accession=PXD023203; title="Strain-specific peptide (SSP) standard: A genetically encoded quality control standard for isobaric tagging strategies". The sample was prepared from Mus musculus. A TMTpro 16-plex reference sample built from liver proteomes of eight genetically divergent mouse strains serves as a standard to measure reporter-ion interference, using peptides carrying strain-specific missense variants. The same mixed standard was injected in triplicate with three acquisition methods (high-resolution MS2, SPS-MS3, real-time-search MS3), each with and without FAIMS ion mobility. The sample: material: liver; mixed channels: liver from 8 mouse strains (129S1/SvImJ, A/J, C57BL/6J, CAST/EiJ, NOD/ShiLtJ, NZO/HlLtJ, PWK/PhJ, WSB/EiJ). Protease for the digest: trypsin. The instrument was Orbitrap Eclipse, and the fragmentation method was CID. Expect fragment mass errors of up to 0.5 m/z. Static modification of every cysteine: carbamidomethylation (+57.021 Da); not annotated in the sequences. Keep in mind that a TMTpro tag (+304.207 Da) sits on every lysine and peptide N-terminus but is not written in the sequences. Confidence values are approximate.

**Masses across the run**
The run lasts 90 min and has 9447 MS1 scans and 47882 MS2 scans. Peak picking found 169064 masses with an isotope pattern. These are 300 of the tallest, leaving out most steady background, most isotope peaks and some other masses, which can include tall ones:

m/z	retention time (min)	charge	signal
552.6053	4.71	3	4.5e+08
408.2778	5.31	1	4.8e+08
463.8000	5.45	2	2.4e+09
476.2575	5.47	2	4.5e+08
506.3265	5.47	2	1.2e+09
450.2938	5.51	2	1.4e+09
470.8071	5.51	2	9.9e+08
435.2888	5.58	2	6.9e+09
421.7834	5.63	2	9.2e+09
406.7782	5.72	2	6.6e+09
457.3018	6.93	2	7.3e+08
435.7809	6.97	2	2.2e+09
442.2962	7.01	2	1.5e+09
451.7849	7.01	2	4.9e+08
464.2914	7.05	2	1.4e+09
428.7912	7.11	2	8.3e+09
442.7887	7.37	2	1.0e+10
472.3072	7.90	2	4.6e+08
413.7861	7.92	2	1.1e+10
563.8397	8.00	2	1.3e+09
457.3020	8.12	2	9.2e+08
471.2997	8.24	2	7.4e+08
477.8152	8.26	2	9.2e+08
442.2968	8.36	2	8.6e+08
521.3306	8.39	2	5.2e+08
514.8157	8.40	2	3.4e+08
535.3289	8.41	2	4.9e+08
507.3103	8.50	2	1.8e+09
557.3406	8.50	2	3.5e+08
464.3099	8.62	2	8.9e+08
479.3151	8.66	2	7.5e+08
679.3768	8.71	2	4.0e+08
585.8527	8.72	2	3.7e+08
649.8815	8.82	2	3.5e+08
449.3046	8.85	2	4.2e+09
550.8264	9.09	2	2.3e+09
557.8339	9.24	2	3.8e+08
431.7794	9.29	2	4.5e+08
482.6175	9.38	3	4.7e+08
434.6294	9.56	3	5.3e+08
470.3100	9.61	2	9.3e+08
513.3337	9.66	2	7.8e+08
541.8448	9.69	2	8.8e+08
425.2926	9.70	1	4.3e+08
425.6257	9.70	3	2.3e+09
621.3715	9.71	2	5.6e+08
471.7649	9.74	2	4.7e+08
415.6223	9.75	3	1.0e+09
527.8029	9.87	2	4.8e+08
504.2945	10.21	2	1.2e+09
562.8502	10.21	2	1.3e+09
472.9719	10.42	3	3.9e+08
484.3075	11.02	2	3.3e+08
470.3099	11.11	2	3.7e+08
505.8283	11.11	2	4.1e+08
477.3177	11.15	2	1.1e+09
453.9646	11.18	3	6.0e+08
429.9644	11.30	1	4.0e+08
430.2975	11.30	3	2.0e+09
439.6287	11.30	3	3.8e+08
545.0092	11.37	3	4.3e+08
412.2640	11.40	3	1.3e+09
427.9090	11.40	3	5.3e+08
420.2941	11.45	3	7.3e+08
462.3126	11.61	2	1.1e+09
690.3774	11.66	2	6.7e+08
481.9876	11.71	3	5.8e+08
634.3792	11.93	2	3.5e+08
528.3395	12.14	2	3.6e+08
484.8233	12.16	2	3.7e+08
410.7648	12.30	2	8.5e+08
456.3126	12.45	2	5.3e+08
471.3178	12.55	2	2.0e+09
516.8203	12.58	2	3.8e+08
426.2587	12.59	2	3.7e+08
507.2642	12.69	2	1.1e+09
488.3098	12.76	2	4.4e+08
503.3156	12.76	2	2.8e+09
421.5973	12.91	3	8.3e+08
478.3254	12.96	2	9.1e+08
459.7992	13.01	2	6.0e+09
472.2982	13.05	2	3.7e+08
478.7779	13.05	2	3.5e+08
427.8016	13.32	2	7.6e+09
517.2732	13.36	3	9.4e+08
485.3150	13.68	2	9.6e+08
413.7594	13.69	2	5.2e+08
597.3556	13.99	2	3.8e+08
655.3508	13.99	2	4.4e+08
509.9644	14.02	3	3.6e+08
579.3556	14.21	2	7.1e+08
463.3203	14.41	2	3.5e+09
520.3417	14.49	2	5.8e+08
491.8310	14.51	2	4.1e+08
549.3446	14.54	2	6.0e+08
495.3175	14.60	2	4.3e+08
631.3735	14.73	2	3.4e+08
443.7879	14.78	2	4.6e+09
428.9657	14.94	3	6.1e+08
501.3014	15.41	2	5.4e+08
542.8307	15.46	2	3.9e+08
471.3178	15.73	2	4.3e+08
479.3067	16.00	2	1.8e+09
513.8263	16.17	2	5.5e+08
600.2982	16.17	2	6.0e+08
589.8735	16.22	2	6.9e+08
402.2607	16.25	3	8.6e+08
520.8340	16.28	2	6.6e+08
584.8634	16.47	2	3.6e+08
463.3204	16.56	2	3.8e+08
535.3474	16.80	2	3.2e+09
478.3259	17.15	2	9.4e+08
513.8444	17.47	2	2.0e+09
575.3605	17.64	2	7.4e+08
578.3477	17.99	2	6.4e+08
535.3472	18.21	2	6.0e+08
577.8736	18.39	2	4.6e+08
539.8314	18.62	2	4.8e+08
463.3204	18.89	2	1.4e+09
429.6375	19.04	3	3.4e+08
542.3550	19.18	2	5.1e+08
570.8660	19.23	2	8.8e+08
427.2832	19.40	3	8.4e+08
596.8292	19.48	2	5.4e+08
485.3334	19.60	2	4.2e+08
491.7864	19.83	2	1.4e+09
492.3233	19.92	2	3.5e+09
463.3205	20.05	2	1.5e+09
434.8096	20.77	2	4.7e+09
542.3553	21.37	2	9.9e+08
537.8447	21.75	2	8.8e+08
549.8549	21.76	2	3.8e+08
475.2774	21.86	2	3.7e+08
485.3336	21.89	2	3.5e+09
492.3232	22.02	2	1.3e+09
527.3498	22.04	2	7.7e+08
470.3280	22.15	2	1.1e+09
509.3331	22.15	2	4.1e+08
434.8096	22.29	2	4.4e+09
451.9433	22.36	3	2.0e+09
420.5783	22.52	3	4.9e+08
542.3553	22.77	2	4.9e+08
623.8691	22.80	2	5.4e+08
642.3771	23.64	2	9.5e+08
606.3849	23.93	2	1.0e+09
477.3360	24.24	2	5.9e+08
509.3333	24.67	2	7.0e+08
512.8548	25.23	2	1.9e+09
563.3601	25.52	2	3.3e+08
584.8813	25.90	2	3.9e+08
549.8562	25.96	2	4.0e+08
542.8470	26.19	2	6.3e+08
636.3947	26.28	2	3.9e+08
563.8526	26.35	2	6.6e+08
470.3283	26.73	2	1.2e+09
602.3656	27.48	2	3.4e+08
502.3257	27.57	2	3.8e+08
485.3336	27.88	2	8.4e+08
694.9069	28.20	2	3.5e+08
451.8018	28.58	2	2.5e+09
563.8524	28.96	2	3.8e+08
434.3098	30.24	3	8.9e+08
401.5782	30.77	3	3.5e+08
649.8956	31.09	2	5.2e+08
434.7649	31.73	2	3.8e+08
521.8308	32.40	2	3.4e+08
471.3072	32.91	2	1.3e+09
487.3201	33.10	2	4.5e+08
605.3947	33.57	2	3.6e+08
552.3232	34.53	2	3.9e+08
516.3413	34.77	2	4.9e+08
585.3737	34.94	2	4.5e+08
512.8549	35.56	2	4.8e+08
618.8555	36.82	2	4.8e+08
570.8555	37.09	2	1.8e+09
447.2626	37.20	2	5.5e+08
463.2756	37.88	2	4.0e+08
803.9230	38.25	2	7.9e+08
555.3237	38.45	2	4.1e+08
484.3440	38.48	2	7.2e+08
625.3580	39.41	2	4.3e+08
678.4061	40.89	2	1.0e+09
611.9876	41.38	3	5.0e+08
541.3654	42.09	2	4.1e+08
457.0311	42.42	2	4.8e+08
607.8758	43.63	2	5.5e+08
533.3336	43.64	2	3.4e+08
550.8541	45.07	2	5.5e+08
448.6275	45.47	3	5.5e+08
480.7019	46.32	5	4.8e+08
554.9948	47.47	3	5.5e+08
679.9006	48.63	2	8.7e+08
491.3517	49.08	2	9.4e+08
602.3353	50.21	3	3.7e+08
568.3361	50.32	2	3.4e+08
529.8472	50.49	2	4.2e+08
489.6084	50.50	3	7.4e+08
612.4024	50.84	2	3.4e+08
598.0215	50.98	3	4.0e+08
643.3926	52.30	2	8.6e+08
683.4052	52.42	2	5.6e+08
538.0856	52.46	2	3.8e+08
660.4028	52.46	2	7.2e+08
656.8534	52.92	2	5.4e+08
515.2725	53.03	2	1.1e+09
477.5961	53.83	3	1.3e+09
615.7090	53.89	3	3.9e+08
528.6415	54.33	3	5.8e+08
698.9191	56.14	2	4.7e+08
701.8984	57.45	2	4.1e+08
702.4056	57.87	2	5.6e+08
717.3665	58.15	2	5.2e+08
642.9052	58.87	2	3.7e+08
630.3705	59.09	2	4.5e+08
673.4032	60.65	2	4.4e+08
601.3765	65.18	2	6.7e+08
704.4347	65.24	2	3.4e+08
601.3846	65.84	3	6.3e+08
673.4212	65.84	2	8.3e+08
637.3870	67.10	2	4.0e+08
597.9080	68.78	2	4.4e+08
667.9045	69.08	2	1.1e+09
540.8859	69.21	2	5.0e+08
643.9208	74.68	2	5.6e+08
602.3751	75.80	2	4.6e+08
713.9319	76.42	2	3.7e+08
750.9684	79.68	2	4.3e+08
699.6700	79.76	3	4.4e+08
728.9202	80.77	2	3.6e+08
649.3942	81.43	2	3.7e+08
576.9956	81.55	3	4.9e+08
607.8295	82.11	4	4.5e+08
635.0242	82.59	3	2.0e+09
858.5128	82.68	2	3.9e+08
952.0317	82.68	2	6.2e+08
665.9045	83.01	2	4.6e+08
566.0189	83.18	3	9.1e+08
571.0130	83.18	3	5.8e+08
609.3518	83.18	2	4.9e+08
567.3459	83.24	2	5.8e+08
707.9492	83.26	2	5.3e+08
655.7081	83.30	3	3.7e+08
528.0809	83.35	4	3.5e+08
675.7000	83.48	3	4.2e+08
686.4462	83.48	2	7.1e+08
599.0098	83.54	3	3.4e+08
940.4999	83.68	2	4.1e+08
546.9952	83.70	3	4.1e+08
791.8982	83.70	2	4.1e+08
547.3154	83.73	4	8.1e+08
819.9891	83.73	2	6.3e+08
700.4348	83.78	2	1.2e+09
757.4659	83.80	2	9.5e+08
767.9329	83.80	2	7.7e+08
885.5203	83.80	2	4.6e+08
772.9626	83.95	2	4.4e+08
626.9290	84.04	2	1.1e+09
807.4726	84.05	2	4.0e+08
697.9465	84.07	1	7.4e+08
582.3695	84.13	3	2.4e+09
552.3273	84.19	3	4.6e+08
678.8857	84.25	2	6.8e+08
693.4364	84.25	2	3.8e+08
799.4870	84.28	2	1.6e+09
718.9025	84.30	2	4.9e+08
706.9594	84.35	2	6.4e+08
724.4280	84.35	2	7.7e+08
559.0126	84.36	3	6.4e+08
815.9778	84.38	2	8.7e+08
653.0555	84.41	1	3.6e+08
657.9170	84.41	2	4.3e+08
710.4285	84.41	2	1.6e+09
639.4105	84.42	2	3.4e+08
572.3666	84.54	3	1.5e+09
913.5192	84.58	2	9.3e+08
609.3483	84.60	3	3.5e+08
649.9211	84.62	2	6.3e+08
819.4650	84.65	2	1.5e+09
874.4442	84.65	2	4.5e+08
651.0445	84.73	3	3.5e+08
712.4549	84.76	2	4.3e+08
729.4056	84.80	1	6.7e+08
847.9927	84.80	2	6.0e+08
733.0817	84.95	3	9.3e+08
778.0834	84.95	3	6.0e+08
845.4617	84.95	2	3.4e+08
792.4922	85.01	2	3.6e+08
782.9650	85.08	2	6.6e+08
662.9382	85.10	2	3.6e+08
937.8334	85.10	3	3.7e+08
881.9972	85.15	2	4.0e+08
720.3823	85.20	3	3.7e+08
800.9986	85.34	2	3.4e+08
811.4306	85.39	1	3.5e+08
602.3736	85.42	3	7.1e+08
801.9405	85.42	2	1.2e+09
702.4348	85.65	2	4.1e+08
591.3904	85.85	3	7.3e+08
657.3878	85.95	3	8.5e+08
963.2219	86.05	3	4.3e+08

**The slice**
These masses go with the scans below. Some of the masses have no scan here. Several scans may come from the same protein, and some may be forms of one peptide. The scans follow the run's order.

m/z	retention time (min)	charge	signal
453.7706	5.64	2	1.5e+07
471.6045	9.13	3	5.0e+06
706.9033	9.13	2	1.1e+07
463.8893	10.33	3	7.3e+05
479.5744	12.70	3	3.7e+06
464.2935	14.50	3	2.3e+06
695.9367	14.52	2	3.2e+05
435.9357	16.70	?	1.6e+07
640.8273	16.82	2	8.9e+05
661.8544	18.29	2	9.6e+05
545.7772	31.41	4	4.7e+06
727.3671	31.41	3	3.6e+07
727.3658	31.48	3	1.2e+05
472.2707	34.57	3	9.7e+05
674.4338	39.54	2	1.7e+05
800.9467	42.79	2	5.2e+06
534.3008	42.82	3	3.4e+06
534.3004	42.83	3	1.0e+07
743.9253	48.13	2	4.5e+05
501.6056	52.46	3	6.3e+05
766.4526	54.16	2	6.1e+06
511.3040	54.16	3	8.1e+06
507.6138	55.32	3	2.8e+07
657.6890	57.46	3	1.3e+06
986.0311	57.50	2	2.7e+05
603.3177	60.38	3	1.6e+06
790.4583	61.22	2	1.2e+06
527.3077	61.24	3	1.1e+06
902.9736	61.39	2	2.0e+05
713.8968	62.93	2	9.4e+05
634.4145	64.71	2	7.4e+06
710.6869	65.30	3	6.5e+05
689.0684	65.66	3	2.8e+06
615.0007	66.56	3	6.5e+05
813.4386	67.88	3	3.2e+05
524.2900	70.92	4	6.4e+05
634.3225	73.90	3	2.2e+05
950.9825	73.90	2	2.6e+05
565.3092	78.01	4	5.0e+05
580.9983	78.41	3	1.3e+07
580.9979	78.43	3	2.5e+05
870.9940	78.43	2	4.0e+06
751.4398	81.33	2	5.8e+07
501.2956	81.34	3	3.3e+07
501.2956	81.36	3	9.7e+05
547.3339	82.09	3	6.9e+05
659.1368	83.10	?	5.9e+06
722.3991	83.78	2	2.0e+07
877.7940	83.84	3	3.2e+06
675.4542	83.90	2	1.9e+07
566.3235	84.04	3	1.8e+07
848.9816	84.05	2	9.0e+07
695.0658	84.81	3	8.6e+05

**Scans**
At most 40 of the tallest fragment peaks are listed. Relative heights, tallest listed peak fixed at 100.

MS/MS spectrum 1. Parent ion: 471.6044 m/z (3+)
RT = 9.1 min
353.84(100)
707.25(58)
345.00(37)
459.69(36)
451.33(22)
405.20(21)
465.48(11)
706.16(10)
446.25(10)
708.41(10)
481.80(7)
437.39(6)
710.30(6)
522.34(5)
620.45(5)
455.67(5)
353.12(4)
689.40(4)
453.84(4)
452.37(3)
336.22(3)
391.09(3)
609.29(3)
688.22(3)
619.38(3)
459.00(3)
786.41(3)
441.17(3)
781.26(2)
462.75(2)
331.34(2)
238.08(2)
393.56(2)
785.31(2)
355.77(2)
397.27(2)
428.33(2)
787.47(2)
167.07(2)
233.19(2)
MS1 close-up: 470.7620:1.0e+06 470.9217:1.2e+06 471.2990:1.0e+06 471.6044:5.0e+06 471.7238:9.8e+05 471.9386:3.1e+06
ID: GGNSSPSAK
Conf.: very high
From: Large ribosomal subunit protein P2 (Rplp2, P99027)
Explained peaks: 451.33 (y(1)) | 522.34 (y(2)) | 609.29 (y(3)) | 706.16 (y(4)) | 353.84 (y(4) 2+) | 620.45 (b(4)) | 707.25 (b(5)) | 446.25 (b(7) 2+) | 481.80 (b(8) 2+) | 786.41 (b(6)-H2O) | 345.00 (b(5)-H2O 2+ or y(4)-H2O 2+) | 465.48 (prec-H2O 3+) | 452.37 (y(1) isotope) | 708.41 (b(5) isotope)

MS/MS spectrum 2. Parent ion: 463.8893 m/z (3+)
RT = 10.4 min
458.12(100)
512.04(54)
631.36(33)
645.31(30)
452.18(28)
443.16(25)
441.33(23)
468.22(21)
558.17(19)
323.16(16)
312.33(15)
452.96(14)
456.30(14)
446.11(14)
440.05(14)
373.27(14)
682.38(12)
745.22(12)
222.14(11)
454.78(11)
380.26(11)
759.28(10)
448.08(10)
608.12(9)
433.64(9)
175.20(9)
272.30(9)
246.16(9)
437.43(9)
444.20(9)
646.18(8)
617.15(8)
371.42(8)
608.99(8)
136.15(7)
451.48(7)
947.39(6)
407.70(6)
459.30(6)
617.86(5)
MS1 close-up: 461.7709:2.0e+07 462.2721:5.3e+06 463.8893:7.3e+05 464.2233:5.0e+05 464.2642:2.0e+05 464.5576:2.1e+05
ID: YYNSDMHR
Conf.: very high
From: Spermidine synthase (Srm, Q64674)
Explained peaks: 175.20 (y(1)) | 443.16 (y(3)) | 222.14 (y(3) 2+) | 558.17 (y(4)) | 645.31 (y(5)) | 323.16 (y(5) 2+) | 759.28 (y(6)) | 380.26 (y(6) 2+) | 468.22 (b(1)) | 631.36 (b(2)) | 745.22 (b(3)) | 373.27 (b(3) 2+) | 947.39 (b(5)) | 608.12 (b(7) 2+) | 407.70 (b(4)-H2O 2+) | 458.12 (prec-H2O 3+) | 136.15 (imm. Y) | 444.20 (y(3) isotope) | 646.18 (y(5) isotope)

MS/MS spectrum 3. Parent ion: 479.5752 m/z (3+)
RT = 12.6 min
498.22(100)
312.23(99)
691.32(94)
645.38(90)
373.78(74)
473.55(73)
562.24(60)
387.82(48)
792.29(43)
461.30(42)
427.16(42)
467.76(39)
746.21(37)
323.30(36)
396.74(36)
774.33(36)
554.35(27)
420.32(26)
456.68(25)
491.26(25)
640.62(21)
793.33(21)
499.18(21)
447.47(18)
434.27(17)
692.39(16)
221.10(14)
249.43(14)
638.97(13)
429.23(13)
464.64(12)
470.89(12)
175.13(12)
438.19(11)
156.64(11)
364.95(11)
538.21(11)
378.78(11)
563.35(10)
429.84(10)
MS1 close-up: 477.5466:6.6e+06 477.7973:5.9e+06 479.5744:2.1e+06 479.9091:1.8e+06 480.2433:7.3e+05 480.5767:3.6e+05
ID: EGAETFADHR
Conf.: very high
From: Talin-1 (Tln1, P26039)
Explained peaks: 175.13 (y(1)) | 312.23 (y(2)) | 156.64 (y(2) 2+) | 427.16 (y(3)) | 498.22 (y(4)) | 645.38 (y(5)) | 323.30 (y(5) 2+) | 746.21 (y(6)) | 373.78 (y(6) 2+) | 438.19 (y(7) 2+) | 434.27 (b(1)) | 491.26 (b(2)) | 562.24 (b(3)) | 691.32 (b(4)) | 792.29 (b(5)) | 396.74 (b(5) 2+) | 429.23 (y(7)-H2O 2+) | 464.64 (y(8)-H2O 2+) | 387.82 (b(5)-H2O 2+) | 461.30 (b(6)-H2O 2+) | 554.35 (b(8)-H2O 2+) | 499.18 (y(4) isotope) | 692.39 (b(4) isotope) | 793.33 (b(5) isotope)

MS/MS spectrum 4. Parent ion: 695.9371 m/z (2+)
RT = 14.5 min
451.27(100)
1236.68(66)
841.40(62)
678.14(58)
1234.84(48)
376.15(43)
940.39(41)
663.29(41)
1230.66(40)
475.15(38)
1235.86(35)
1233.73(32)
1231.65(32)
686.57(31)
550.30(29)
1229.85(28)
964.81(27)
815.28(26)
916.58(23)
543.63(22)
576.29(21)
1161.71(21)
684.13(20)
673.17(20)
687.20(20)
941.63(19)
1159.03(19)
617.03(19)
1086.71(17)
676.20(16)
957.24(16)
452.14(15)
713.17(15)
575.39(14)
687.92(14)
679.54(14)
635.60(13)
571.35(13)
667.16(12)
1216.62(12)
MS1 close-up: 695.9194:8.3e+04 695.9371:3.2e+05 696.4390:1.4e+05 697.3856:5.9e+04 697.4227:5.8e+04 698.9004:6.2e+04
ID: AVTHQVK
Conf.: very high
From: Zinc finger CCCH domain-containing protein 15 (Zc3h15, Q3TIV5)
Explained peaks: 451.27 (y(1)) | 550.30 (y(2)) | 678.14 (y(3)) | 815.28 (y(4)) | 916.58 (y(5)) | 376.15 (b(1)) | 475.15 (b(2)) | 576.29 (b(3)) | 713.17 (b(4)) | 841.40 (b(5)) | 940.39 (b(6)) | 686.57 (prec-H2O 2+) | 452.14 (y(1) isotope)

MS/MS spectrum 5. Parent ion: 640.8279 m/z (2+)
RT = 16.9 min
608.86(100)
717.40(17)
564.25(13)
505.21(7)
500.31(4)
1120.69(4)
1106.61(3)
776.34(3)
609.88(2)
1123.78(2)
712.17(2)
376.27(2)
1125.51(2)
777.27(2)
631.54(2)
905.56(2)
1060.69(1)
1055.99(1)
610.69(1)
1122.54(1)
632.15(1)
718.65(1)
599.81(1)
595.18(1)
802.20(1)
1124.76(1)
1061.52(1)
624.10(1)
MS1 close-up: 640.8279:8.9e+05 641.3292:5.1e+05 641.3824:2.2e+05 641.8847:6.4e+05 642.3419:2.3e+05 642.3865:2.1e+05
ID: AEPDIM[+15.9949]ER
Conf.: very high
From: Peroxisomal sarcosine oxidase (Pipox, Q9D826)
Explained peaks: 564.25 (y(4)) | 776.34 (y(6)) | 376.27 (b(1)) | 505.21 (b(2)) | 717.40 (b(4)) | 1106.61 (b(7)) | 777.27 (y(6) isotope)

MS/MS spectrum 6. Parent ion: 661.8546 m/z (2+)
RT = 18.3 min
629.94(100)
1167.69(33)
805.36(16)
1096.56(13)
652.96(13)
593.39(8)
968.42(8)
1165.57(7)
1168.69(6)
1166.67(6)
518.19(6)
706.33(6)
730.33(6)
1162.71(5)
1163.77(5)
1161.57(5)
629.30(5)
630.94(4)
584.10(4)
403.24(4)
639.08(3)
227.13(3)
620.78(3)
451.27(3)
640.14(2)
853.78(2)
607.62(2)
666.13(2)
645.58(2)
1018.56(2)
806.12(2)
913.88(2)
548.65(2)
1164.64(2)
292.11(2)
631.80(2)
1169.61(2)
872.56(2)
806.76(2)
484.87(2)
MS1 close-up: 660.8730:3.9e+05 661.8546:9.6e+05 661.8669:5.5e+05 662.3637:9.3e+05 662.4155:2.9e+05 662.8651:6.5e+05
ID: STNVVYQAH
Conf.: very high
From: Bifunctional 3'-phosphoadenosine 5'-phosphosulfate synthase 2 (Papss2, O88428)
Explained peaks: 227.13 (y(2)) | 518.19 (y(4)) | 706.33 (b(4)) | 805.36 (b(5)) | 968.42 (b(6)) | 1096.56 (b(7)) | 1167.69 (b(8)) | 652.96 (prec-H2O 2+) | 1168.69 (b(8) isotope)

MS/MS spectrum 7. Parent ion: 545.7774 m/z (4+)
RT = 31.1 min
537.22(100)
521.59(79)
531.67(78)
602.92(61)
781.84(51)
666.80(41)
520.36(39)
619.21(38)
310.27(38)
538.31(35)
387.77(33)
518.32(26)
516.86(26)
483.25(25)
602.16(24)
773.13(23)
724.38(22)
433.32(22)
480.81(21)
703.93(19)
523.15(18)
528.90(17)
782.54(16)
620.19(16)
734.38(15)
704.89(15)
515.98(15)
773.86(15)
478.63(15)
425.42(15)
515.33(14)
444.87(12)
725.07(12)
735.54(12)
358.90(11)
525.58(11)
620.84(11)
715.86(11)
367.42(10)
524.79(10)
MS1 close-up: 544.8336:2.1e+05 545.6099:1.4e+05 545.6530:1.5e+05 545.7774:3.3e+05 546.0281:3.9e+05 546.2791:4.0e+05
ID: SAGVDDQENWHEGK
Conf.: very high
From: Cytosol aminopeptidase (Lap3, Q9CPY7)
Explained peaks: 387.77 (y(4) 2+) | 666.80 (y(8) 2+) | 781.84 (y(10) 2+) | 521.59 (y(10) 3+) | 520.36 (b(3)) | 619.21 (b(4)) | 734.38 (b(5)) | 703.93 (b(10) 2+) | 433.32 (y(1)-H2O) | 620.19 (b(4) isotope)

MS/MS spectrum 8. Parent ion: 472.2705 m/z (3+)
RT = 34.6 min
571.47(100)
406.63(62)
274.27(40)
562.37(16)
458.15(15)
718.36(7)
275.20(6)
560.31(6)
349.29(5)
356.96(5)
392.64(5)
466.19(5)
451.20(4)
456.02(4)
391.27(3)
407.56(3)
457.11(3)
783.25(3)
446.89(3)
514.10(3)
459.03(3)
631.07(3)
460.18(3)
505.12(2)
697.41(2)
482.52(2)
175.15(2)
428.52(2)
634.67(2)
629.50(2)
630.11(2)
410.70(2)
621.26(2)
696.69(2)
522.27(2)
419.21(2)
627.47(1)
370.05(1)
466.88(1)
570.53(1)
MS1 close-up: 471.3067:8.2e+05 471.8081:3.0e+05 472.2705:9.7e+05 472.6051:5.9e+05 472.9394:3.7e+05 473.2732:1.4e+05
ID: ALAHSELDVR
Conf.: very high
From: Serine protease hepsin (Hpn, O35453)
Explained peaks: 175.15 (y(1)) | 274.27 (y(2)) | 718.36 (y(6)) | 560.31 (b(3)) | 697.41 (b(4)) | 349.29 (b(4) 2+) | 392.64 (b(5) 2+) | 571.47 (b(8) 2+) | 562.37 (b(8)-H2O 2+)

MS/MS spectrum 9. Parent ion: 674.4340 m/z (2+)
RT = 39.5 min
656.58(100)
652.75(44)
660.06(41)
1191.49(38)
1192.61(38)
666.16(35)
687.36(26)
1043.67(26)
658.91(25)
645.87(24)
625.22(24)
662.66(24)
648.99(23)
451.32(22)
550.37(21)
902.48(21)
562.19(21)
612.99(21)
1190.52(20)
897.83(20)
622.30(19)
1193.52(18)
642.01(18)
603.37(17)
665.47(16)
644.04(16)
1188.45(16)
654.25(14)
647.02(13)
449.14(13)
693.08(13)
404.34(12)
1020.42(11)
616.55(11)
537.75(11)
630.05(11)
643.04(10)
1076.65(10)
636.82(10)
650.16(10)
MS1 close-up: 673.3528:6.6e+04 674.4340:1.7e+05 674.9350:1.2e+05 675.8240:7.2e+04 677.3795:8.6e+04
ID: GSLVHVK
Conf.: high
From: Pyrethroid hydrolase Ces2e (Ces2e, Q8BK48)
Explained peaks: 451.32 (y(1)) | 550.37 (y(2)) | 687.36 (y(3)) | 449.14 (b(2)) | 562.19 (b(3)) | 665.47 (prec-H2O 2+)

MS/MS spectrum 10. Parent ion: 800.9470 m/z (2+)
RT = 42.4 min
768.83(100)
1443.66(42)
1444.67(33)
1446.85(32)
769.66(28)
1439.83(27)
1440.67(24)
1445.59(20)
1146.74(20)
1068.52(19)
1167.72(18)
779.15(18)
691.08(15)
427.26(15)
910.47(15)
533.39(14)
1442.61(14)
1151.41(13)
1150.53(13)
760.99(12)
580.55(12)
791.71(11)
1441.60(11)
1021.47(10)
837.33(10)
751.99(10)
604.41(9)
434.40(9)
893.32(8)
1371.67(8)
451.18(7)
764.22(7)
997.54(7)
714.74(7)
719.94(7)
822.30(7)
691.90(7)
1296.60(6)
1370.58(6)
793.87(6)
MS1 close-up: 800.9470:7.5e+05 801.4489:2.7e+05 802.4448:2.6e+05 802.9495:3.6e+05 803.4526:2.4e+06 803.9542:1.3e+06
ID: EVASMAQEK
Conf.: very high
From: 2-oxoisovalerate dehydrogenase subunit beta, mitochondrial (Bckdhb, Q6P3A8)
Explained peaks: 451.18 (y(1)) | 580.55 (y(2)) | 910.47 (y(5)) | 997.54 (y(6)) | 1068.52 (y(7)) | 1167.72 (y(8)) | 434.40 (b(1)) | 533.39 (b(2)) | 604.41 (b(3)) | 822.30 (b(5)) | 893.32 (b(6)) | 1021.47 (b(7)) | 1150.53 (b(8)) | 791.71 (prec-H2O 2+)

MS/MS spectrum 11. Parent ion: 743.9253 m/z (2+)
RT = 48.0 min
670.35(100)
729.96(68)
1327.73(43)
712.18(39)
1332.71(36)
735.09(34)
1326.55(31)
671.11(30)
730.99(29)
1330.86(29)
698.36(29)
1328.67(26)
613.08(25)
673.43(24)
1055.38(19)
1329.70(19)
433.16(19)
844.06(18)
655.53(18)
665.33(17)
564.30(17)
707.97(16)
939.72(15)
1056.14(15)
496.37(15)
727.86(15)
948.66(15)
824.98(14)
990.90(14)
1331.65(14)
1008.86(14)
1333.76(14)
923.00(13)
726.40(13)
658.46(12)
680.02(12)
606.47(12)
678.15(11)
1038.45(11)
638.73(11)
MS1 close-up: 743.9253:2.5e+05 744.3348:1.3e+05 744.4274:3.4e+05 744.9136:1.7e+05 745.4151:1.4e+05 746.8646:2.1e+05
ID: not identified

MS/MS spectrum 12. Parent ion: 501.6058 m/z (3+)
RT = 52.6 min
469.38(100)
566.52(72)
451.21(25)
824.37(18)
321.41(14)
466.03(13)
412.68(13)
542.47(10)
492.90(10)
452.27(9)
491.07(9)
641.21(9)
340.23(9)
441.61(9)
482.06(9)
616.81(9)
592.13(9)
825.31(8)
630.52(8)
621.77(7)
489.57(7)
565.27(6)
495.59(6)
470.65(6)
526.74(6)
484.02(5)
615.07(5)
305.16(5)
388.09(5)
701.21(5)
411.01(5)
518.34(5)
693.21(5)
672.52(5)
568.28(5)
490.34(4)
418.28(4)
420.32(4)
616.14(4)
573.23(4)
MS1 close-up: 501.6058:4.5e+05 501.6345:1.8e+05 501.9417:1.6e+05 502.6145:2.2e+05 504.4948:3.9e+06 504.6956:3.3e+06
ID: M[+15.9949]NEELDK
Conf.: high
From: Platelet-activating factor acetylhydrolase IB subunit beta (Pafah1b1, P63005)
Explained peaks: 451.21 (y(1)) | 566.52 (y(2)) | 340.23 (y(3) 2+) | 824.37 (b(4)) | 412.68 (b(4) 2+) | 469.38 (y(5) 2+ or b(5) 2+) | 825.31 (b(4) isotope)

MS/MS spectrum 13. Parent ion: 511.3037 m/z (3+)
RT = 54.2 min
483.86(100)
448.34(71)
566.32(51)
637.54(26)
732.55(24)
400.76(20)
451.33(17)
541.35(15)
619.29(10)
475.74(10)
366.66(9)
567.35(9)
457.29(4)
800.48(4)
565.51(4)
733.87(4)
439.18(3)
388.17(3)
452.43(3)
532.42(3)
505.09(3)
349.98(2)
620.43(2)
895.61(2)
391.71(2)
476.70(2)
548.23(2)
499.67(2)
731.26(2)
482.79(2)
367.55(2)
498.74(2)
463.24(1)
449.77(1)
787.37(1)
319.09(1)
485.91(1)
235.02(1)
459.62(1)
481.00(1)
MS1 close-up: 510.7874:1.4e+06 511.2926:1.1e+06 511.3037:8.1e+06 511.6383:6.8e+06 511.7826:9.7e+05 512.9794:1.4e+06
ID: TGGVLYADK
Conf.: very high
From: Peroxisomal sarcosine oxidase (Pipox, Q9D826)
Explained peaks: 451.33 (y(1)) | 566.32 (y(2)) | 637.54 (y(3)) | 800.48 (y(4)) | 400.76 (y(4) 2+) | 457.29 (y(5) 2+) | 619.29 (b(4)) | 732.55 (b(5)) | 366.66 (b(5) 2+) | 895.61 (b(6)) | 448.34 (b(6) 2+) | 483.86 (b(7) 2+) | 541.35 (b(8) 2+) | 548.23 (y(2)-H2O) | 391.71 (y(4)-H2O 2+) | 532.42 (b(8)-H2O 2+) | 452.43 (y(1) isotope) | 567.35 (y(2) isotope)

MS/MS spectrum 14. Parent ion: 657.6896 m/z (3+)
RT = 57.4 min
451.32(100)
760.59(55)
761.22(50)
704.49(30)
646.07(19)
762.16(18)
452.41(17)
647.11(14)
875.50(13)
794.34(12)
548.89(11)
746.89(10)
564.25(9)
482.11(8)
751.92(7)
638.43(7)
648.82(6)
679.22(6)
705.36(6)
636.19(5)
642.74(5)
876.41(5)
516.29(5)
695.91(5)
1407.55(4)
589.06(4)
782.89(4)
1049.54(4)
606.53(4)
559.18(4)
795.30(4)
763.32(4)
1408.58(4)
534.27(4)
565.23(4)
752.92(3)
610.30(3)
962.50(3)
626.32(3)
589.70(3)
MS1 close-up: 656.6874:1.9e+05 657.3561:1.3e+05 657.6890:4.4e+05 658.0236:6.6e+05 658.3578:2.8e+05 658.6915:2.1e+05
ID: GGEVLDSSQDDIK
Conf.: very high
From: ATP-dependent clpX-like chaperone, mitochondrial (Clpx, Q9JHS4)
Explained peaks: 451.32 (y(1)) | 564.25 (y(2)) | 679.22 (y(3)) | 794.34 (y(4)) | 548.89 (y(7) 2+) | 606.53 (y(8) 2+) | 875.50 (b(6)) | 962.50 (b(7)) | 482.11 (b(7) 2+) | 1049.54 (b(8)) | 1407.55 (b(11)) | 704.49 (b(11) 2+) | 761.22 (b(12) 2+) | 516.29 (b(8)-H2O 2+) | 751.92 (b(12)-H2O 2+) | 452.41 (y(1) isotope) | 565.23 (y(2) isotope) | 795.30 (y(4) isotope) | 876.41 (b(6) isotope) | 1408.58 (b(11) isotope)

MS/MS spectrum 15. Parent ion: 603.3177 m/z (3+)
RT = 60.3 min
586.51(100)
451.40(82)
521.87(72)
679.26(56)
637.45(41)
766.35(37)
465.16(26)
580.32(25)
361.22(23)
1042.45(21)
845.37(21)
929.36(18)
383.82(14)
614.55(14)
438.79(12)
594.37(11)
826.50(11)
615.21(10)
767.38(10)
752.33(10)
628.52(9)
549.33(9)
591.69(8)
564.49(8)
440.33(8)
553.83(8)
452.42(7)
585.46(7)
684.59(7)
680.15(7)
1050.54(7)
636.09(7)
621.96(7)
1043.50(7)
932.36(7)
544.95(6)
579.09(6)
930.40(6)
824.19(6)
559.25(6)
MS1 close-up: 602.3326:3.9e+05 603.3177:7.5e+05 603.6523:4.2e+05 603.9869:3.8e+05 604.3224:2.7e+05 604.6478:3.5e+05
ID: SEMNYIEGEK
Conf.: very high
From: Sorbin and SH3 domain-containing protein 1 (Sorbs1, Q62417)
Explained peaks: 451.40 (y(1)) | 580.32 (y(2)) | 637.45 (y(3)) | 440.33 (y(5) 2+) | 929.36 (b(5)) | 465.16 (b(5) 2+) | 586.51 (b(7) 2+) | 614.55 (b(8) 2+) | 679.26 (b(9) 2+) | 383.82 (y(4) 2+ or b(4) 2+) | 521.87 (y(6) 2+ or b(6) 2+) | 766.35 (y(4) or b(4)) | 1042.45 (b(6) or y(6)) | 452.42 (y(1) isotope) | 930.40 (b(5) isotope)

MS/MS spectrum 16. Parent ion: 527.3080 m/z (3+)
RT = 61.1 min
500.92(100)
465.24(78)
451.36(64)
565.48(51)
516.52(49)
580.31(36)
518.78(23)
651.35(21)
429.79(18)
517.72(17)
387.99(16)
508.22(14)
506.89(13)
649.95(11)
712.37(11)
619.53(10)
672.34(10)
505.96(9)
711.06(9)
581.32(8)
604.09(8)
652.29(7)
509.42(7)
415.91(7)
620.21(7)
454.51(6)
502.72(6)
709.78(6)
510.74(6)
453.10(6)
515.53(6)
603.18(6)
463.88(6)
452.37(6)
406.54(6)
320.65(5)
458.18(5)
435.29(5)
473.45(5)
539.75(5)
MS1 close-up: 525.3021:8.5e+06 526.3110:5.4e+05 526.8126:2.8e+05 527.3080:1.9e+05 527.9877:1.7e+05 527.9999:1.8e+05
ID: GPGGVWAAEK
Conf.: very high
From: Serum amyloid A-1 protein (Saa1, P05366) (or a close relative)
Explained peaks: 451.36 (y(1)) | 580.31 (y(2)) | 651.35 (y(3)) | 672.34 (b(5)) | 429.79 (b(6) 2+) | 465.24 (b(7) 2+) | 500.92 (b(8) 2+) | 565.48 (b(9) 2+) | 452.37 (y(1) isotope) | 581.32 (y(2) isotope) | 652.29 (y(3) isotope)

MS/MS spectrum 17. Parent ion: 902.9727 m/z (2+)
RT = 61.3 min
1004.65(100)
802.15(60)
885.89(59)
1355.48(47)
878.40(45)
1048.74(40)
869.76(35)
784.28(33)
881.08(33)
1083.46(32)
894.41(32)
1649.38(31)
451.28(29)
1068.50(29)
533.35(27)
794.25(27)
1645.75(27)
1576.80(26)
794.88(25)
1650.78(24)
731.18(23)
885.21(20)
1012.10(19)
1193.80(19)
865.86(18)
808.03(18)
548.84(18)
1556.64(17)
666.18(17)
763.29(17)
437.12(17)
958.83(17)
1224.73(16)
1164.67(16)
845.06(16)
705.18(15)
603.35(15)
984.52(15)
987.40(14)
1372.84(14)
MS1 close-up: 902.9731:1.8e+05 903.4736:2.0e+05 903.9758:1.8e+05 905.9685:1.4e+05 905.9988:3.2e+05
ID: FADVAGCEEAK
Conf.: high
From: Mitochondrial inner membrane m-AAA protease component AFG3L1 (Afg3l1, Q920A7)
Explained peaks: 451.28 (y(1)) | 1068.50 (y(7)) | 763.29 (y(4)-NH3) | 894.41 (prec-H2O 2+)

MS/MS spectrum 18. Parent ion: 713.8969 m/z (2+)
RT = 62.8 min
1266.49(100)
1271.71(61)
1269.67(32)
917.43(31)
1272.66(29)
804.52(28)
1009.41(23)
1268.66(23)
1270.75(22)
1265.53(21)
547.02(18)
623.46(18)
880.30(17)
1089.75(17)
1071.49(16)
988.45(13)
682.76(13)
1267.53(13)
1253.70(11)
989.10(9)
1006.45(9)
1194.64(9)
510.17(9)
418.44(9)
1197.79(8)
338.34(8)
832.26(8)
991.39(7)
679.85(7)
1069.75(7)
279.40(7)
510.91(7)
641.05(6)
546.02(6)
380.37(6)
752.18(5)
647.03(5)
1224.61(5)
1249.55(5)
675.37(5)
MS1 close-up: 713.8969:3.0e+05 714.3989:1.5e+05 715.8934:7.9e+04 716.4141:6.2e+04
ID: LEQEIATYR
Conf.: very high
From: Keratin, type I cytoskeletal 19 (Krt19, P19001) (or a close relative)
Explained peaks: 338.34 (y(2)) | 510.17 (y(4)) | 623.46 (y(5)) | 752.18 (y(6)) | 880.30 (y(7)) | 1009.41 (y(8)) | 418.44 (b(1)) | 547.02 (b(2)) | 675.37 (b(3)) | 804.52 (b(4)) | 917.43 (b(5)) | 988.45 (b(6)) | 1089.75 (b(7)) | 991.39 (y(8)-H2O) | 1071.49 (b(7)-H2O) | 1224.61 (a(8))

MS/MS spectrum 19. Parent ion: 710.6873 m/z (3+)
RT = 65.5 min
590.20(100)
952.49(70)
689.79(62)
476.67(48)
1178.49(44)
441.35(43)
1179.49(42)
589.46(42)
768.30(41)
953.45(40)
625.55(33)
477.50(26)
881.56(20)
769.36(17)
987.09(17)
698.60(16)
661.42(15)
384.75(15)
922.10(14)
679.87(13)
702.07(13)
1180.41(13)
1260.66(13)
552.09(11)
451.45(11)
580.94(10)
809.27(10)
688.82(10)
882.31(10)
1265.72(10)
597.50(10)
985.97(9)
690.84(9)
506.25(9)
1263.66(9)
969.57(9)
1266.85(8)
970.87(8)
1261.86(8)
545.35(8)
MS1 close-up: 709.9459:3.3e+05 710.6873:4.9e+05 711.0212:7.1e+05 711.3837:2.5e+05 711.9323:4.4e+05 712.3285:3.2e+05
ID: GGDYALAPGSQSSEMSLR
Conf.: high
From: H-2 class I histocompatibility antigen, D-B alpha chain (H2-D1, P01899) (or a close relative)
Explained peaks: 506.25 (y(4)) | 809.27 (y(7)) | 1178.49 (y(11)) | 590.20 (y(11) 2+) | 625.55 (y(12) 2+) | 768.30 (b(5)) | 384.75 (b(5) 2+) | 881.56 (b(6)) | 952.49 (b(7)) | 597.50 (b(10) 2+) | 661.42 (b(11) 2+) | 922.10 (b(16) 2+) | 580.94 (y(11)-H2O 2+) | 969.57 (b(17)-H2O 2+) | 769.36 (b(5) isotope) | 953.45 (b(7) isotope)

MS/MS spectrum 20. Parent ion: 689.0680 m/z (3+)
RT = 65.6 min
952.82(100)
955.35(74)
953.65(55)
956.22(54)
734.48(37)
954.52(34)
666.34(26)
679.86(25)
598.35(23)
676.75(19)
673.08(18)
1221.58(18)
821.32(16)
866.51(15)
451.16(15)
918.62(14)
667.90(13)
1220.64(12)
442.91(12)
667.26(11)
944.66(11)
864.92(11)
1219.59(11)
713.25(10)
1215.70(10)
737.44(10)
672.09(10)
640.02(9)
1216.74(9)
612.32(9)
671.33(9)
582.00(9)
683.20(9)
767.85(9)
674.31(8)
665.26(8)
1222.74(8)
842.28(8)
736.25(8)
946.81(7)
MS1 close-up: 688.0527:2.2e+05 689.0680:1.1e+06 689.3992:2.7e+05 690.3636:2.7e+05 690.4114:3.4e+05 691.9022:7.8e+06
ID: KFPNQEDFK
Conf.: very high
From: 2-methoxy-6-polyprenyl-1,4-benzoquinol methylase, mitochondrial (Coq5, Q9CXI0)
Explained peaks: 451.16 (y(1)) | 598.35 (y(2)) | 713.25 (y(3)) | 842.28 (y(4)) | 665.26 (y(8) 2+) | 737.44 (b(1)) | 442.91 (b(2) 2+) | 612.32 (b(5) 2+) | 676.75 (b(6) 2+) | 734.48 (b(7) 2+) | 866.51 (b(2)-H2O) | 667.90 (b(6)-H2O 2+) | 683.20 (prec-H2O 3+)

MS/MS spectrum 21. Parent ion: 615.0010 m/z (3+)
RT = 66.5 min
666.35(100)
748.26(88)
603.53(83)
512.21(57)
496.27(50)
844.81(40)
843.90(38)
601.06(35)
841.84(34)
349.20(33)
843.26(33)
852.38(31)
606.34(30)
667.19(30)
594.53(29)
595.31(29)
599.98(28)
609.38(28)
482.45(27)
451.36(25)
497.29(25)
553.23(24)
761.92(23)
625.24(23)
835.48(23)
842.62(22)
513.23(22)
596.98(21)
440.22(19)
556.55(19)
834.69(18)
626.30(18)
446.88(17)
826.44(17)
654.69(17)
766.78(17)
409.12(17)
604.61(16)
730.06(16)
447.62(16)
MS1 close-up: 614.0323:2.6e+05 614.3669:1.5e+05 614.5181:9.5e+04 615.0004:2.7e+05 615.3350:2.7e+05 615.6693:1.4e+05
ID: ATETQGVNLLYSSR
Conf.: high
From: Complement C4-A (C4a, A0AAQ4VMX2)
Explained peaks: 349.20 (y(3)) | 512.21 (y(4)) | 625.24 (y(5)) | 852.38 (y(7)) | 606.34 (b(3)) | 835.48 (b(5)) | 496.27 (b(7) 2+) | 553.23 (b(8) 2+) | 666.35 (b(10) 2+) | 748.26 (b(11) 2+) | 601.06 (b(9)-H2O 2+) | 513.23 (y(4) isotope)

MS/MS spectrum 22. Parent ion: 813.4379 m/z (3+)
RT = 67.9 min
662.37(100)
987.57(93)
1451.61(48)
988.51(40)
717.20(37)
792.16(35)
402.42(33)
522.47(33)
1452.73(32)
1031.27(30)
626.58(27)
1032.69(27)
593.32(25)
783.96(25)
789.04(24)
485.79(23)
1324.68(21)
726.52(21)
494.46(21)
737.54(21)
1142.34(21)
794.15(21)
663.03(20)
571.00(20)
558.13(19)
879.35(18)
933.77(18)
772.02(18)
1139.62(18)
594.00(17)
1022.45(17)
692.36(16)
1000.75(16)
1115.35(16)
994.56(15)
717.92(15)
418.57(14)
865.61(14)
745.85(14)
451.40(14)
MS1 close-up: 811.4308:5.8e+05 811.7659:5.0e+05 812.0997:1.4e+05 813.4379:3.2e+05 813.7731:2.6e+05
ID: LSSSADTN[+0.9840]GNAQPSPLAAK
Conf.: high
Other contenders: LSSSADTNGN[+0.9840]AQPSPLAAK [very low]
Too few site-determining ions to place the modification firmly.
From: Sorbin and SH3 domain-containing protein 1 (Sorbs1, Q62417)
Explained peaks, taking the likeliest candidate: 451.40 (y(1)) | 522.47 (y(2)) | 593.32 (y(3)) | 402.42 (y(5) 2+) | 987.57 (y(7)) | 494.46 (y(7) 2+) | 594.00 (y(9) 2+) | 865.61 (b(6)) | 626.58 (b(10) 2+) | 662.37 (b(11) 2+) | 1451.61 (b(12)) | 726.52 (b(12) 2+) | 994.56 (b(18) 2+) | 717.20 (b(12)-H2O 2+) | 988.51 (y(7) isotope) | 1452.73 (b(12) isotope)

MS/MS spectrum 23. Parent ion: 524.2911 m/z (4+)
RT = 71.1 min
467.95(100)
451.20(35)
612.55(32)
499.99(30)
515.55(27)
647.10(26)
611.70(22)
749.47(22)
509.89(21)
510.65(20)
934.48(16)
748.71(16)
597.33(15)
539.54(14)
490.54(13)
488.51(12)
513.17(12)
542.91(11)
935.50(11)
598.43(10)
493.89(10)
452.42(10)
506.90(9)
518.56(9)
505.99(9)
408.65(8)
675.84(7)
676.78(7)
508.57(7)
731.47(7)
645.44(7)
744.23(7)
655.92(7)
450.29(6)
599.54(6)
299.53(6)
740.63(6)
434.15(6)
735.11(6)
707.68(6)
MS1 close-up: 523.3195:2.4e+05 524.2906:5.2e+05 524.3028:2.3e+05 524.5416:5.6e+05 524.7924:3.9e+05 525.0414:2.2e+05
ID: YEFQHRPSFFK
Conf.: very high
From: Pyrethroid hydrolase Ces2e (Ces2e, Q8BK48)
Explained peaks: 451.20 (y(1)) | 611.70 (y(7) 2+) | 467.95 (b(1)) | 597.33 (b(2)) | 744.23 (b(3)) | 748.71 (b(9) 2+) | 434.15 (y(1)-NH3) | 499.99 (y(9) 3+ or b(9) 3+)

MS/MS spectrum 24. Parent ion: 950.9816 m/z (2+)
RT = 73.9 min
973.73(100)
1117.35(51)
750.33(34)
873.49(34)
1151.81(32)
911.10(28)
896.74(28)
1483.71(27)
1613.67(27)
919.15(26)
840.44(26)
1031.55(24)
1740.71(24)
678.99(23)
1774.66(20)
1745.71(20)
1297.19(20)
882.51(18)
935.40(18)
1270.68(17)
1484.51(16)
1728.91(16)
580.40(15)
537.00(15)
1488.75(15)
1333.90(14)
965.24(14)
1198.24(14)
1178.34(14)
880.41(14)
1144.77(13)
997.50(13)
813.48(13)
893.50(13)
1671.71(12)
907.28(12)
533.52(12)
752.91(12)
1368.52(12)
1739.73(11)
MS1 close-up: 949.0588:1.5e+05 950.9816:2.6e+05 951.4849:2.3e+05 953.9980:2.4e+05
ID: LNSGGSSEDSFVEIR
Conf.: high
From: Optineurin (Optn, Q8K3K8)
Explained peaks: 750.33 (y(6)) | 1483.71 (y(14)) | 907.28 (b(7)) | 1151.81 (b(9)) | 1613.67 (b(13)) | 1368.52 (b(11)-NH3)

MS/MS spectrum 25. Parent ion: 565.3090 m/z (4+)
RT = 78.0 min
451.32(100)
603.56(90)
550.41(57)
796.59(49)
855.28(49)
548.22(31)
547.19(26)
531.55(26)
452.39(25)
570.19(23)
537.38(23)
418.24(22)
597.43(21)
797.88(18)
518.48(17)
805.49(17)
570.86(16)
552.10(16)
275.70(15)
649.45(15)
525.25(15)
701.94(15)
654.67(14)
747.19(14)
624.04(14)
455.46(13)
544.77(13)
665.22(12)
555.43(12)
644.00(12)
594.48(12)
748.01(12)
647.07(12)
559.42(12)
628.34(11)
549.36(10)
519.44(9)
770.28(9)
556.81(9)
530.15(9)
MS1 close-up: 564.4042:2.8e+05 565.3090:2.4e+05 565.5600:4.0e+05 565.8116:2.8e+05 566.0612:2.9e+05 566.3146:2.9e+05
ID: AAAFEDQENETVVVK
Conf.: high
From: Talin-1 (Tln1, P26039)
Explained peaks: 451.32 (y(1)) | 550.41 (y(2)) | 649.45 (y(3)) | 547.19 (y(7) 2+) | 797.88 (y(11) 2+) | 518.48 (b(3)) | 665.22 (b(4)) | 805.49 (b(12) 2+) | 855.28 (b(13) 2+) | 796.59 (b(12)-H2O 2+) | 452.39 (y(1) isotope)

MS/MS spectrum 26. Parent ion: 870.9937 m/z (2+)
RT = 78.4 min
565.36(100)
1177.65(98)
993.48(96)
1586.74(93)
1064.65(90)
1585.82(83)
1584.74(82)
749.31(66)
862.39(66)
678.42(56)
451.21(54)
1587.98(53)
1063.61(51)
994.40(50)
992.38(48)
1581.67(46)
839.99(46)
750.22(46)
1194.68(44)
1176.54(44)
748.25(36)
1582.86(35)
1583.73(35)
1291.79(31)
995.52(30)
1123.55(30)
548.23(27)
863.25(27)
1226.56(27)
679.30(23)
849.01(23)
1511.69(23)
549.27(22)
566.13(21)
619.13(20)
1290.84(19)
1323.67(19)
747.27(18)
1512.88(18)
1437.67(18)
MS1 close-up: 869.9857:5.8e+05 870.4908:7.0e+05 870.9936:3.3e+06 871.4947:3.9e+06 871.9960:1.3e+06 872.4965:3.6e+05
ID: NEAEMLAINK
Conf.: very high
From: Pyrethroid hydrolase Ces2e (Ces2e, Q8BK48)
Explained peaks: 451.21 (y(1)) | 565.36 (y(2)) | 678.42 (y(3)) | 749.31 (y(4)) | 993.48 (y(6)) | 548.23 (b(2)) | 619.13 (b(3)) | 748.25 (b(4)) | 992.38 (b(6)) | 1176.54 (b(8)) | 679.30 (y(3) isotope) | 994.40 (y(6) isotope)

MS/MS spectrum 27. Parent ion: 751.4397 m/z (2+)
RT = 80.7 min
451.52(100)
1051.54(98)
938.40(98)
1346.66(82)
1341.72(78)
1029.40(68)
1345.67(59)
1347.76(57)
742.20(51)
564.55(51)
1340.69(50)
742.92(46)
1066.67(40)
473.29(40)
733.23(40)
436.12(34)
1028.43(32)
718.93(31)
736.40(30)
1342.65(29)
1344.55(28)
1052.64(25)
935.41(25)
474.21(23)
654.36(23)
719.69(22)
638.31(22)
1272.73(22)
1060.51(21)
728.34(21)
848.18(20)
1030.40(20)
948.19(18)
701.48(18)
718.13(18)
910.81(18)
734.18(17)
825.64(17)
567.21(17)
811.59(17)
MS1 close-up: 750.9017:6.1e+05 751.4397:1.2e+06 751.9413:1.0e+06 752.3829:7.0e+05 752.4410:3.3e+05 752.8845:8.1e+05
ID: MMSNGILK
Conf.: very high
From: Adenosylhomocysteinase (Ahcy, P50247)
Explained peaks: 451.52 (y(1)) | 564.55 (y(2)) | 935.41 (y(6)) | 1066.67 (y(7)) | 436.12 (b(1)) | 567.21 (b(2)) | 654.36 (b(3)) | 825.64 (b(5)) | 938.40 (b(6)) | 1051.54 (b(7)) | 742.20 (prec-H2O 2+) | 1052.64 (b(7) isotope)

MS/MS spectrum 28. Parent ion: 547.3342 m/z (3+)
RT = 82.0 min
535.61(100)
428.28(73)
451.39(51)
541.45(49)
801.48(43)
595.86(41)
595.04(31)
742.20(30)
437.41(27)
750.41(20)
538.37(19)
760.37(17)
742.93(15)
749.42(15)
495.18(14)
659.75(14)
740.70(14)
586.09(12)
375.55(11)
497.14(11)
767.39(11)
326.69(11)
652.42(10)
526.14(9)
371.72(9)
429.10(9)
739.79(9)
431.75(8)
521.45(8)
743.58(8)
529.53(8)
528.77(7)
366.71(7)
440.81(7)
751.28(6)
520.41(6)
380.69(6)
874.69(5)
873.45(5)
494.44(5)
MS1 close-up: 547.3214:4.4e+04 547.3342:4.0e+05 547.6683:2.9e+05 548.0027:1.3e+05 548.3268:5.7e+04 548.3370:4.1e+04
ID: ILGATIDNSK
Conf.: very high
From: Keratin, type I cytoskeletal 19 (Krt19, P19001) (or a close relative)
Explained peaks: 451.39 (y(1)) | 538.37 (y(2)) | 652.42 (y(3)) | 326.69 (y(3) 2+) | 767.39 (y(4)) | 440.81 (y(5) 2+) | 760.37 (b(5)) | 380.69 (b(5) 2+) | 873.45 (b(6)) | 437.41 (b(6) 2+) | 495.18 (b(7) 2+) | 520.41 (y(2)-H2O) | 749.42 (y(4)-H2O) | 750.41 (y(4)-NH3) | 371.72 (b(5)-H2O 2+) | 428.28 (b(6)-H2O 2+) | 541.45 (prec-H2O 3+) | 751.28 (y(4)-NH3 isotope)

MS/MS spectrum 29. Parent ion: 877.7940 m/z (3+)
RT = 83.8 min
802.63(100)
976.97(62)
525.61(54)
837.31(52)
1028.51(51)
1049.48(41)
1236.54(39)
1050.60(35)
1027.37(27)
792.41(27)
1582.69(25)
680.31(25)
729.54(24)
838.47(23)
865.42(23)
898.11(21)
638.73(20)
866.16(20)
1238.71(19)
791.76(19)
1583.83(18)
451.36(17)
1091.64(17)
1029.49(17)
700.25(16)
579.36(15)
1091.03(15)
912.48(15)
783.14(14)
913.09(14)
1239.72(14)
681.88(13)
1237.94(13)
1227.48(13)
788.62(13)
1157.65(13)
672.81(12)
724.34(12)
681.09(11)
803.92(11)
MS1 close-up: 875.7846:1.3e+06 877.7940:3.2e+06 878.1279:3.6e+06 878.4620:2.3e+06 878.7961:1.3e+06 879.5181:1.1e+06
ID: FTFHPDPESLQYGQTQK
Conf.: very high
From: 2-oxoisovalerate dehydrogenase subunit beta, mitochondrial (Bckdhb, Q6P3A8)
Explained peaks: 451.36 (y(1)) | 579.36 (y(2)) | 680.31 (y(3)) | 865.42 (y(5)) | 1028.51 (y(6)) | 1582.69 (y(11)) | 792.41 (y(11) 2+) | 898.11 (y(13) 2+) | 700.25 (b(3)) | 837.31 (b(4)) | 1049.48 (b(6)) | 525.61 (b(6) 2+) | 681.88 (b(9) 2+) | 802.63 (b(11) 2+) | 912.48 (b(13) 2+) | 976.97 (b(14) 2+) | 1027.37 (b(15) 2+) | 672.81 (b(9)-H2O 2+) | 729.54 (b(10)-H2O 2+) | 638.73 (b(8) 2+ or y(14)-H2O 3+) | 1091.03 (b(16) 2+ or y(16) 2+) | 838.47 (b(4) isotope) | 1029.49 (y(6) isotope) | 1583.83 (y(11) isotope)

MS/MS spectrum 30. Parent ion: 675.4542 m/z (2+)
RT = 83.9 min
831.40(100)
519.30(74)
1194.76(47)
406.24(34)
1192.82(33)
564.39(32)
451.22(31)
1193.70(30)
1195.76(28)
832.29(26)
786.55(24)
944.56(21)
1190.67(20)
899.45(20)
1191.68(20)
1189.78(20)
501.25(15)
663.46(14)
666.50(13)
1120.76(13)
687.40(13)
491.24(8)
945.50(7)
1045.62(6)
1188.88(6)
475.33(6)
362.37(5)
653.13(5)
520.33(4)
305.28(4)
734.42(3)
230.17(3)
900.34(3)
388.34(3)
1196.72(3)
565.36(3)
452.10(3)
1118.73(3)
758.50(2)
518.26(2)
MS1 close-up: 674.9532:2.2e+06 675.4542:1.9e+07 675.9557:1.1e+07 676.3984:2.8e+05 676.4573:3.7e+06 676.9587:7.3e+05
ID: TLPAVLK
Conf.: very high
From: Pyrethroid hydrolase Ces2e (Ces2e, Q8BK48) (or a close relative)
Explained peaks: 451.22 (y(1)) | 564.39 (y(2)) | 663.46 (y(3)) | 734.42 (y(4)) | 831.40 (y(5)) | 944.56 (y(6)) | 406.24 (b(1)) | 519.30 (b(2)) | 687.40 (b(4)) | 786.55 (b(5)) | 899.45 (b(6)) | 501.25 (b(2)-H2O) | 491.24 (a(2)) | 758.50 (a(5)) | 666.50 (prec-H2O 2+) | 452.10 (y(1) isotope) | 520.33 (b(2) isotope) | 565.36 (y(2) isotope) | 832.29 (y(5) isotope) | 900.34 (b(6) isotope) | 945.50 (y(6) isotope)

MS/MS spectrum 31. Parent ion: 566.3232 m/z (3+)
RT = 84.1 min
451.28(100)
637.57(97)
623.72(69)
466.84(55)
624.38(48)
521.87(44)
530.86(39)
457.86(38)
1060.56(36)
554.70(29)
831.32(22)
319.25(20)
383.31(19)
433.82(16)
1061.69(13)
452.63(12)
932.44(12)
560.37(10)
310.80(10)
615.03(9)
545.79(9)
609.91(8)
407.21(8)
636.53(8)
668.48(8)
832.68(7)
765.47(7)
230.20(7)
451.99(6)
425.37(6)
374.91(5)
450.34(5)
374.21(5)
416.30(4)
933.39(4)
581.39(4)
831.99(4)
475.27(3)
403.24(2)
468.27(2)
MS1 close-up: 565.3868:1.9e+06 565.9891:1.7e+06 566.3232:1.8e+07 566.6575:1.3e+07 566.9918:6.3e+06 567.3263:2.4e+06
ID: YLSYTQWK
Conf.: very high
From: UDP-glucuronosyltransferase 1A9 (Ugt1a9, Q62452)
Explained peaks: 451.28 (y(1)) | 637.57 (y(2)) | 319.25 (y(2) 2+) | 765.47 (y(3)) | 383.31 (y(3) 2+) | 433.82 (y(4) 2+) | 468.27 (b(1)) | 581.39 (b(2)) | 668.48 (b(3)) | 831.32 (b(4)) | 416.30 (b(4) 2+) | 932.44 (b(5)) | 466.84 (b(5) 2+) | 1060.56 (b(6)) | 530.86 (b(6) 2+) | 623.72 (b(7) 2+) | 407.21 (b(4)-H2O 2+) | 457.86 (b(5)-H2O 2+) | 521.87 (b(6)-H2O 2+) | 615.03 (b(7)-H2O 2+ or y(7) 2+) | 560.37 (prec-H2O 3+) | 933.39 (b(5) isotope) | 1061.69 (b(6) isotope)

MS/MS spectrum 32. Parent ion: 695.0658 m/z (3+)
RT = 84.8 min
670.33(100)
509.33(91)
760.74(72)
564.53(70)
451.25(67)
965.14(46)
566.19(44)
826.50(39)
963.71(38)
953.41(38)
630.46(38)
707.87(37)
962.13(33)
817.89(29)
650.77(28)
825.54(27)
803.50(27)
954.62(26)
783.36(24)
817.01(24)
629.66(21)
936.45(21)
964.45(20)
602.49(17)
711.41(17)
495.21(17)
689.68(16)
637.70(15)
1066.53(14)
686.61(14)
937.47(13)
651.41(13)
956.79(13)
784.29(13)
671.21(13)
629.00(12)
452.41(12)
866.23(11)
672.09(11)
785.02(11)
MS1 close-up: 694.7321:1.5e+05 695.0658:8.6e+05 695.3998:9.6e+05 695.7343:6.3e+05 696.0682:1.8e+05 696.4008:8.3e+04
ID: SYDLPHLQNFIK
Conf.: very high
From: Bis(5'-adenosyl)-triphosphatase enpp4 (Enpp4, Q8BTJ4)
Explained peaks: 451.25 (y(1)) | 564.53 (y(2)) | 711.41 (y(3)) | 825.54 (y(4)) | 953.41 (y(5)) | 1066.53 (y(6)) | 602.49 (y(7) 2+) | 650.77 (y(8) 2+) | 707.87 (y(9) 2+) | 670.33 (b(3)) | 783.36 (b(4)) | 509.33 (b(6) 2+) | 566.19 (b(7) 2+) | 629.66 (b(8) 2+) | 760.74 (b(10) 2+) | 817.01 (b(11) 2+) | 936.45 (y(5)-NH3) | 452.41 (y(1) isotope) | 671.21 (b(3) isotope) | 784.29 (b(4) isotope) | 937.47 (y(5)-NH3 isotope)

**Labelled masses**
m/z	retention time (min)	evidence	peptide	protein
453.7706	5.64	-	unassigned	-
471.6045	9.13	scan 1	GGNSSPSAK	Rplp2
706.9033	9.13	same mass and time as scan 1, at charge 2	GGNSSPSAK	Rplp2
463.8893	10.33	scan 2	YYNSDMHR	Srm
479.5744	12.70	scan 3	EGAETFADHR	Tln1
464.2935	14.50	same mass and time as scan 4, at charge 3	AVTHQVK	Zc3h15
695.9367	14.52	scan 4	AVTHQVK	Zc3h15
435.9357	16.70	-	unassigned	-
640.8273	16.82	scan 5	AEPDIM[+15.9949]ER	Pipox
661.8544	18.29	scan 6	STNVVYQAH	Papss2
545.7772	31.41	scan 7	SAGVDDQENWHEGK	Lap3
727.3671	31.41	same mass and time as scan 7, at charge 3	SAGVDDQENWHEGK	Lap3
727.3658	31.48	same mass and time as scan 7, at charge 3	SAGVDDQENWHEGK	Lap3
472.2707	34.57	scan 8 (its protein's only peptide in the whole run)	ALAHSELDVR	Hpn (rests on one peptide)
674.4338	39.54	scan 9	GSLVHVK	Ces2e
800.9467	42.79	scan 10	EVASMAQEK	Bckdhb
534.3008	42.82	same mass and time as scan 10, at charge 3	EVASMAQEK	Bckdhb
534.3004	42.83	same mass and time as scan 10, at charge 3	EVASMAQEK	Bckdhb
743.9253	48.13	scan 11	unassigned	-
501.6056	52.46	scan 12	M[+15.9949]NEELDK	Pafah1b1
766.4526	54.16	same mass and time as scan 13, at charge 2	TGGVLYADK	Pipox
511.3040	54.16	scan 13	TGGVLYADK	Pipox
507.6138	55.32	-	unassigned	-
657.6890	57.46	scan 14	GGEVLDSSQDDIK	Clpx
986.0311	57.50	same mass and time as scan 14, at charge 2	GGEVLDSSQDDIK	Clpx
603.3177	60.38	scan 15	SEMNYIEGEK	Sorbs1
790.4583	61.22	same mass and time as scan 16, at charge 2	GPGGVWAAEK	Saa1 (or a close relative)
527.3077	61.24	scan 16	GPGGVWAAEK	Saa1 (or a close relative)
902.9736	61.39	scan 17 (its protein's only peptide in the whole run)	FADVAGCEEAK	Afg3l1 (rests on one peptide)
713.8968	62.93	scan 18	LEQEIATYR	Krt19 (or a close relative)
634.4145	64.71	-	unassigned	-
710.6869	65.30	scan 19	GGDYALAPGSQSSEMSLR	H2-D1 (or a close relative)
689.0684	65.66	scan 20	KFPNQEDFK	Coq5
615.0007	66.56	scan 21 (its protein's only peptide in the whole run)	ATETQGVNLLYSSR	C4a (rests on one peptide)
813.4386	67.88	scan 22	LSSSADTN[+0.9840]GNAQPSPLAAK (site uncertain)	Sorbs1
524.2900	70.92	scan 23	YEFQHRPSFFK	Ces2e
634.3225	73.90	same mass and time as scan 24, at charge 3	LNSGGSSEDSFVEIR	Optn
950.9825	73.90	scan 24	LNSGGSSEDSFVEIR	Optn
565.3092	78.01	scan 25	AAAFEDQENETVVVK	Tln1
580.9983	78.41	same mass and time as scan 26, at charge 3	NEAEMLAINK	Ces2e
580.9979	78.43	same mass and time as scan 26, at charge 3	NEAEMLAINK	Ces2e
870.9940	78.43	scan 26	NEAEMLAINK	Ces2e
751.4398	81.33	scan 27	MMSNGILK	Ahcy
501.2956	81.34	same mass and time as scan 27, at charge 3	MMSNGILK	Ahcy
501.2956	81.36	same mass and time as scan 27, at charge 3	MMSNGILK	Ahcy
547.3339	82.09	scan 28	ILGATIDNSK	Krt19 (or a close relative)
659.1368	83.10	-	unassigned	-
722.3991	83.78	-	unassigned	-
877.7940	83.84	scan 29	FTFHPDPESLQYGQTQK	Bckdhb
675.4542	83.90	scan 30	TLPAVLK	Ces2e (or a close relative)
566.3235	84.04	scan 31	YLSYTQWK	Ugt1a9
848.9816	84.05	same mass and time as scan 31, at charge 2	YLSYTQWK	Ugt1a9
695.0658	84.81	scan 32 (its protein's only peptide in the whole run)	SYDLPHLQNFIK	Enpp4 (rests on one peptide)

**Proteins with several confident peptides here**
- Scans 3 and 25: 2 peptides of Talin-1 (Tln1, P26039). These scans cover residues 2007-2016 and 2477-2491 of its 2541 residues.
- Scans 5 and 13: 2 peptides of Peroxisomal sarcosine oxidase (Pipox, Q9D826). These scans cover residues 145-153 and 311-318 of its 390 residues.
- Scans 9, 23, 26 and 30: 4 peptides of Pyrethroid hydrolase Ces2e (Ces2e, Q8BK48). These scans cover residues 43-49, 296-305, 367-373 and 436-446 of its 559 residues. 1 of the peptides could also come from a close relative.
- Scans 10 and 29: 2 peptides of 2-oxoisovalerate dehydrogenase subunit beta, mitochondrial (Bckdhb, Q6P3A8). These scans cover residues 52-68 and 284-292 of its 390 residues.
- Scans 15 and 22: 2 peptides of Sorbin and SH3 domain-containing protein 1 (Sorbs1, Q62417). These scans cover residues 83-101 and 270-279 of its 1290 residues.
- Scans 18 and 28: 2 peptides of Keratin, type I cytoskeletal 19 (Krt19, P19001). These scans cover residues 144-153 and 376-384 of its 403 residues. 1 of the peptides could also come from a close relative.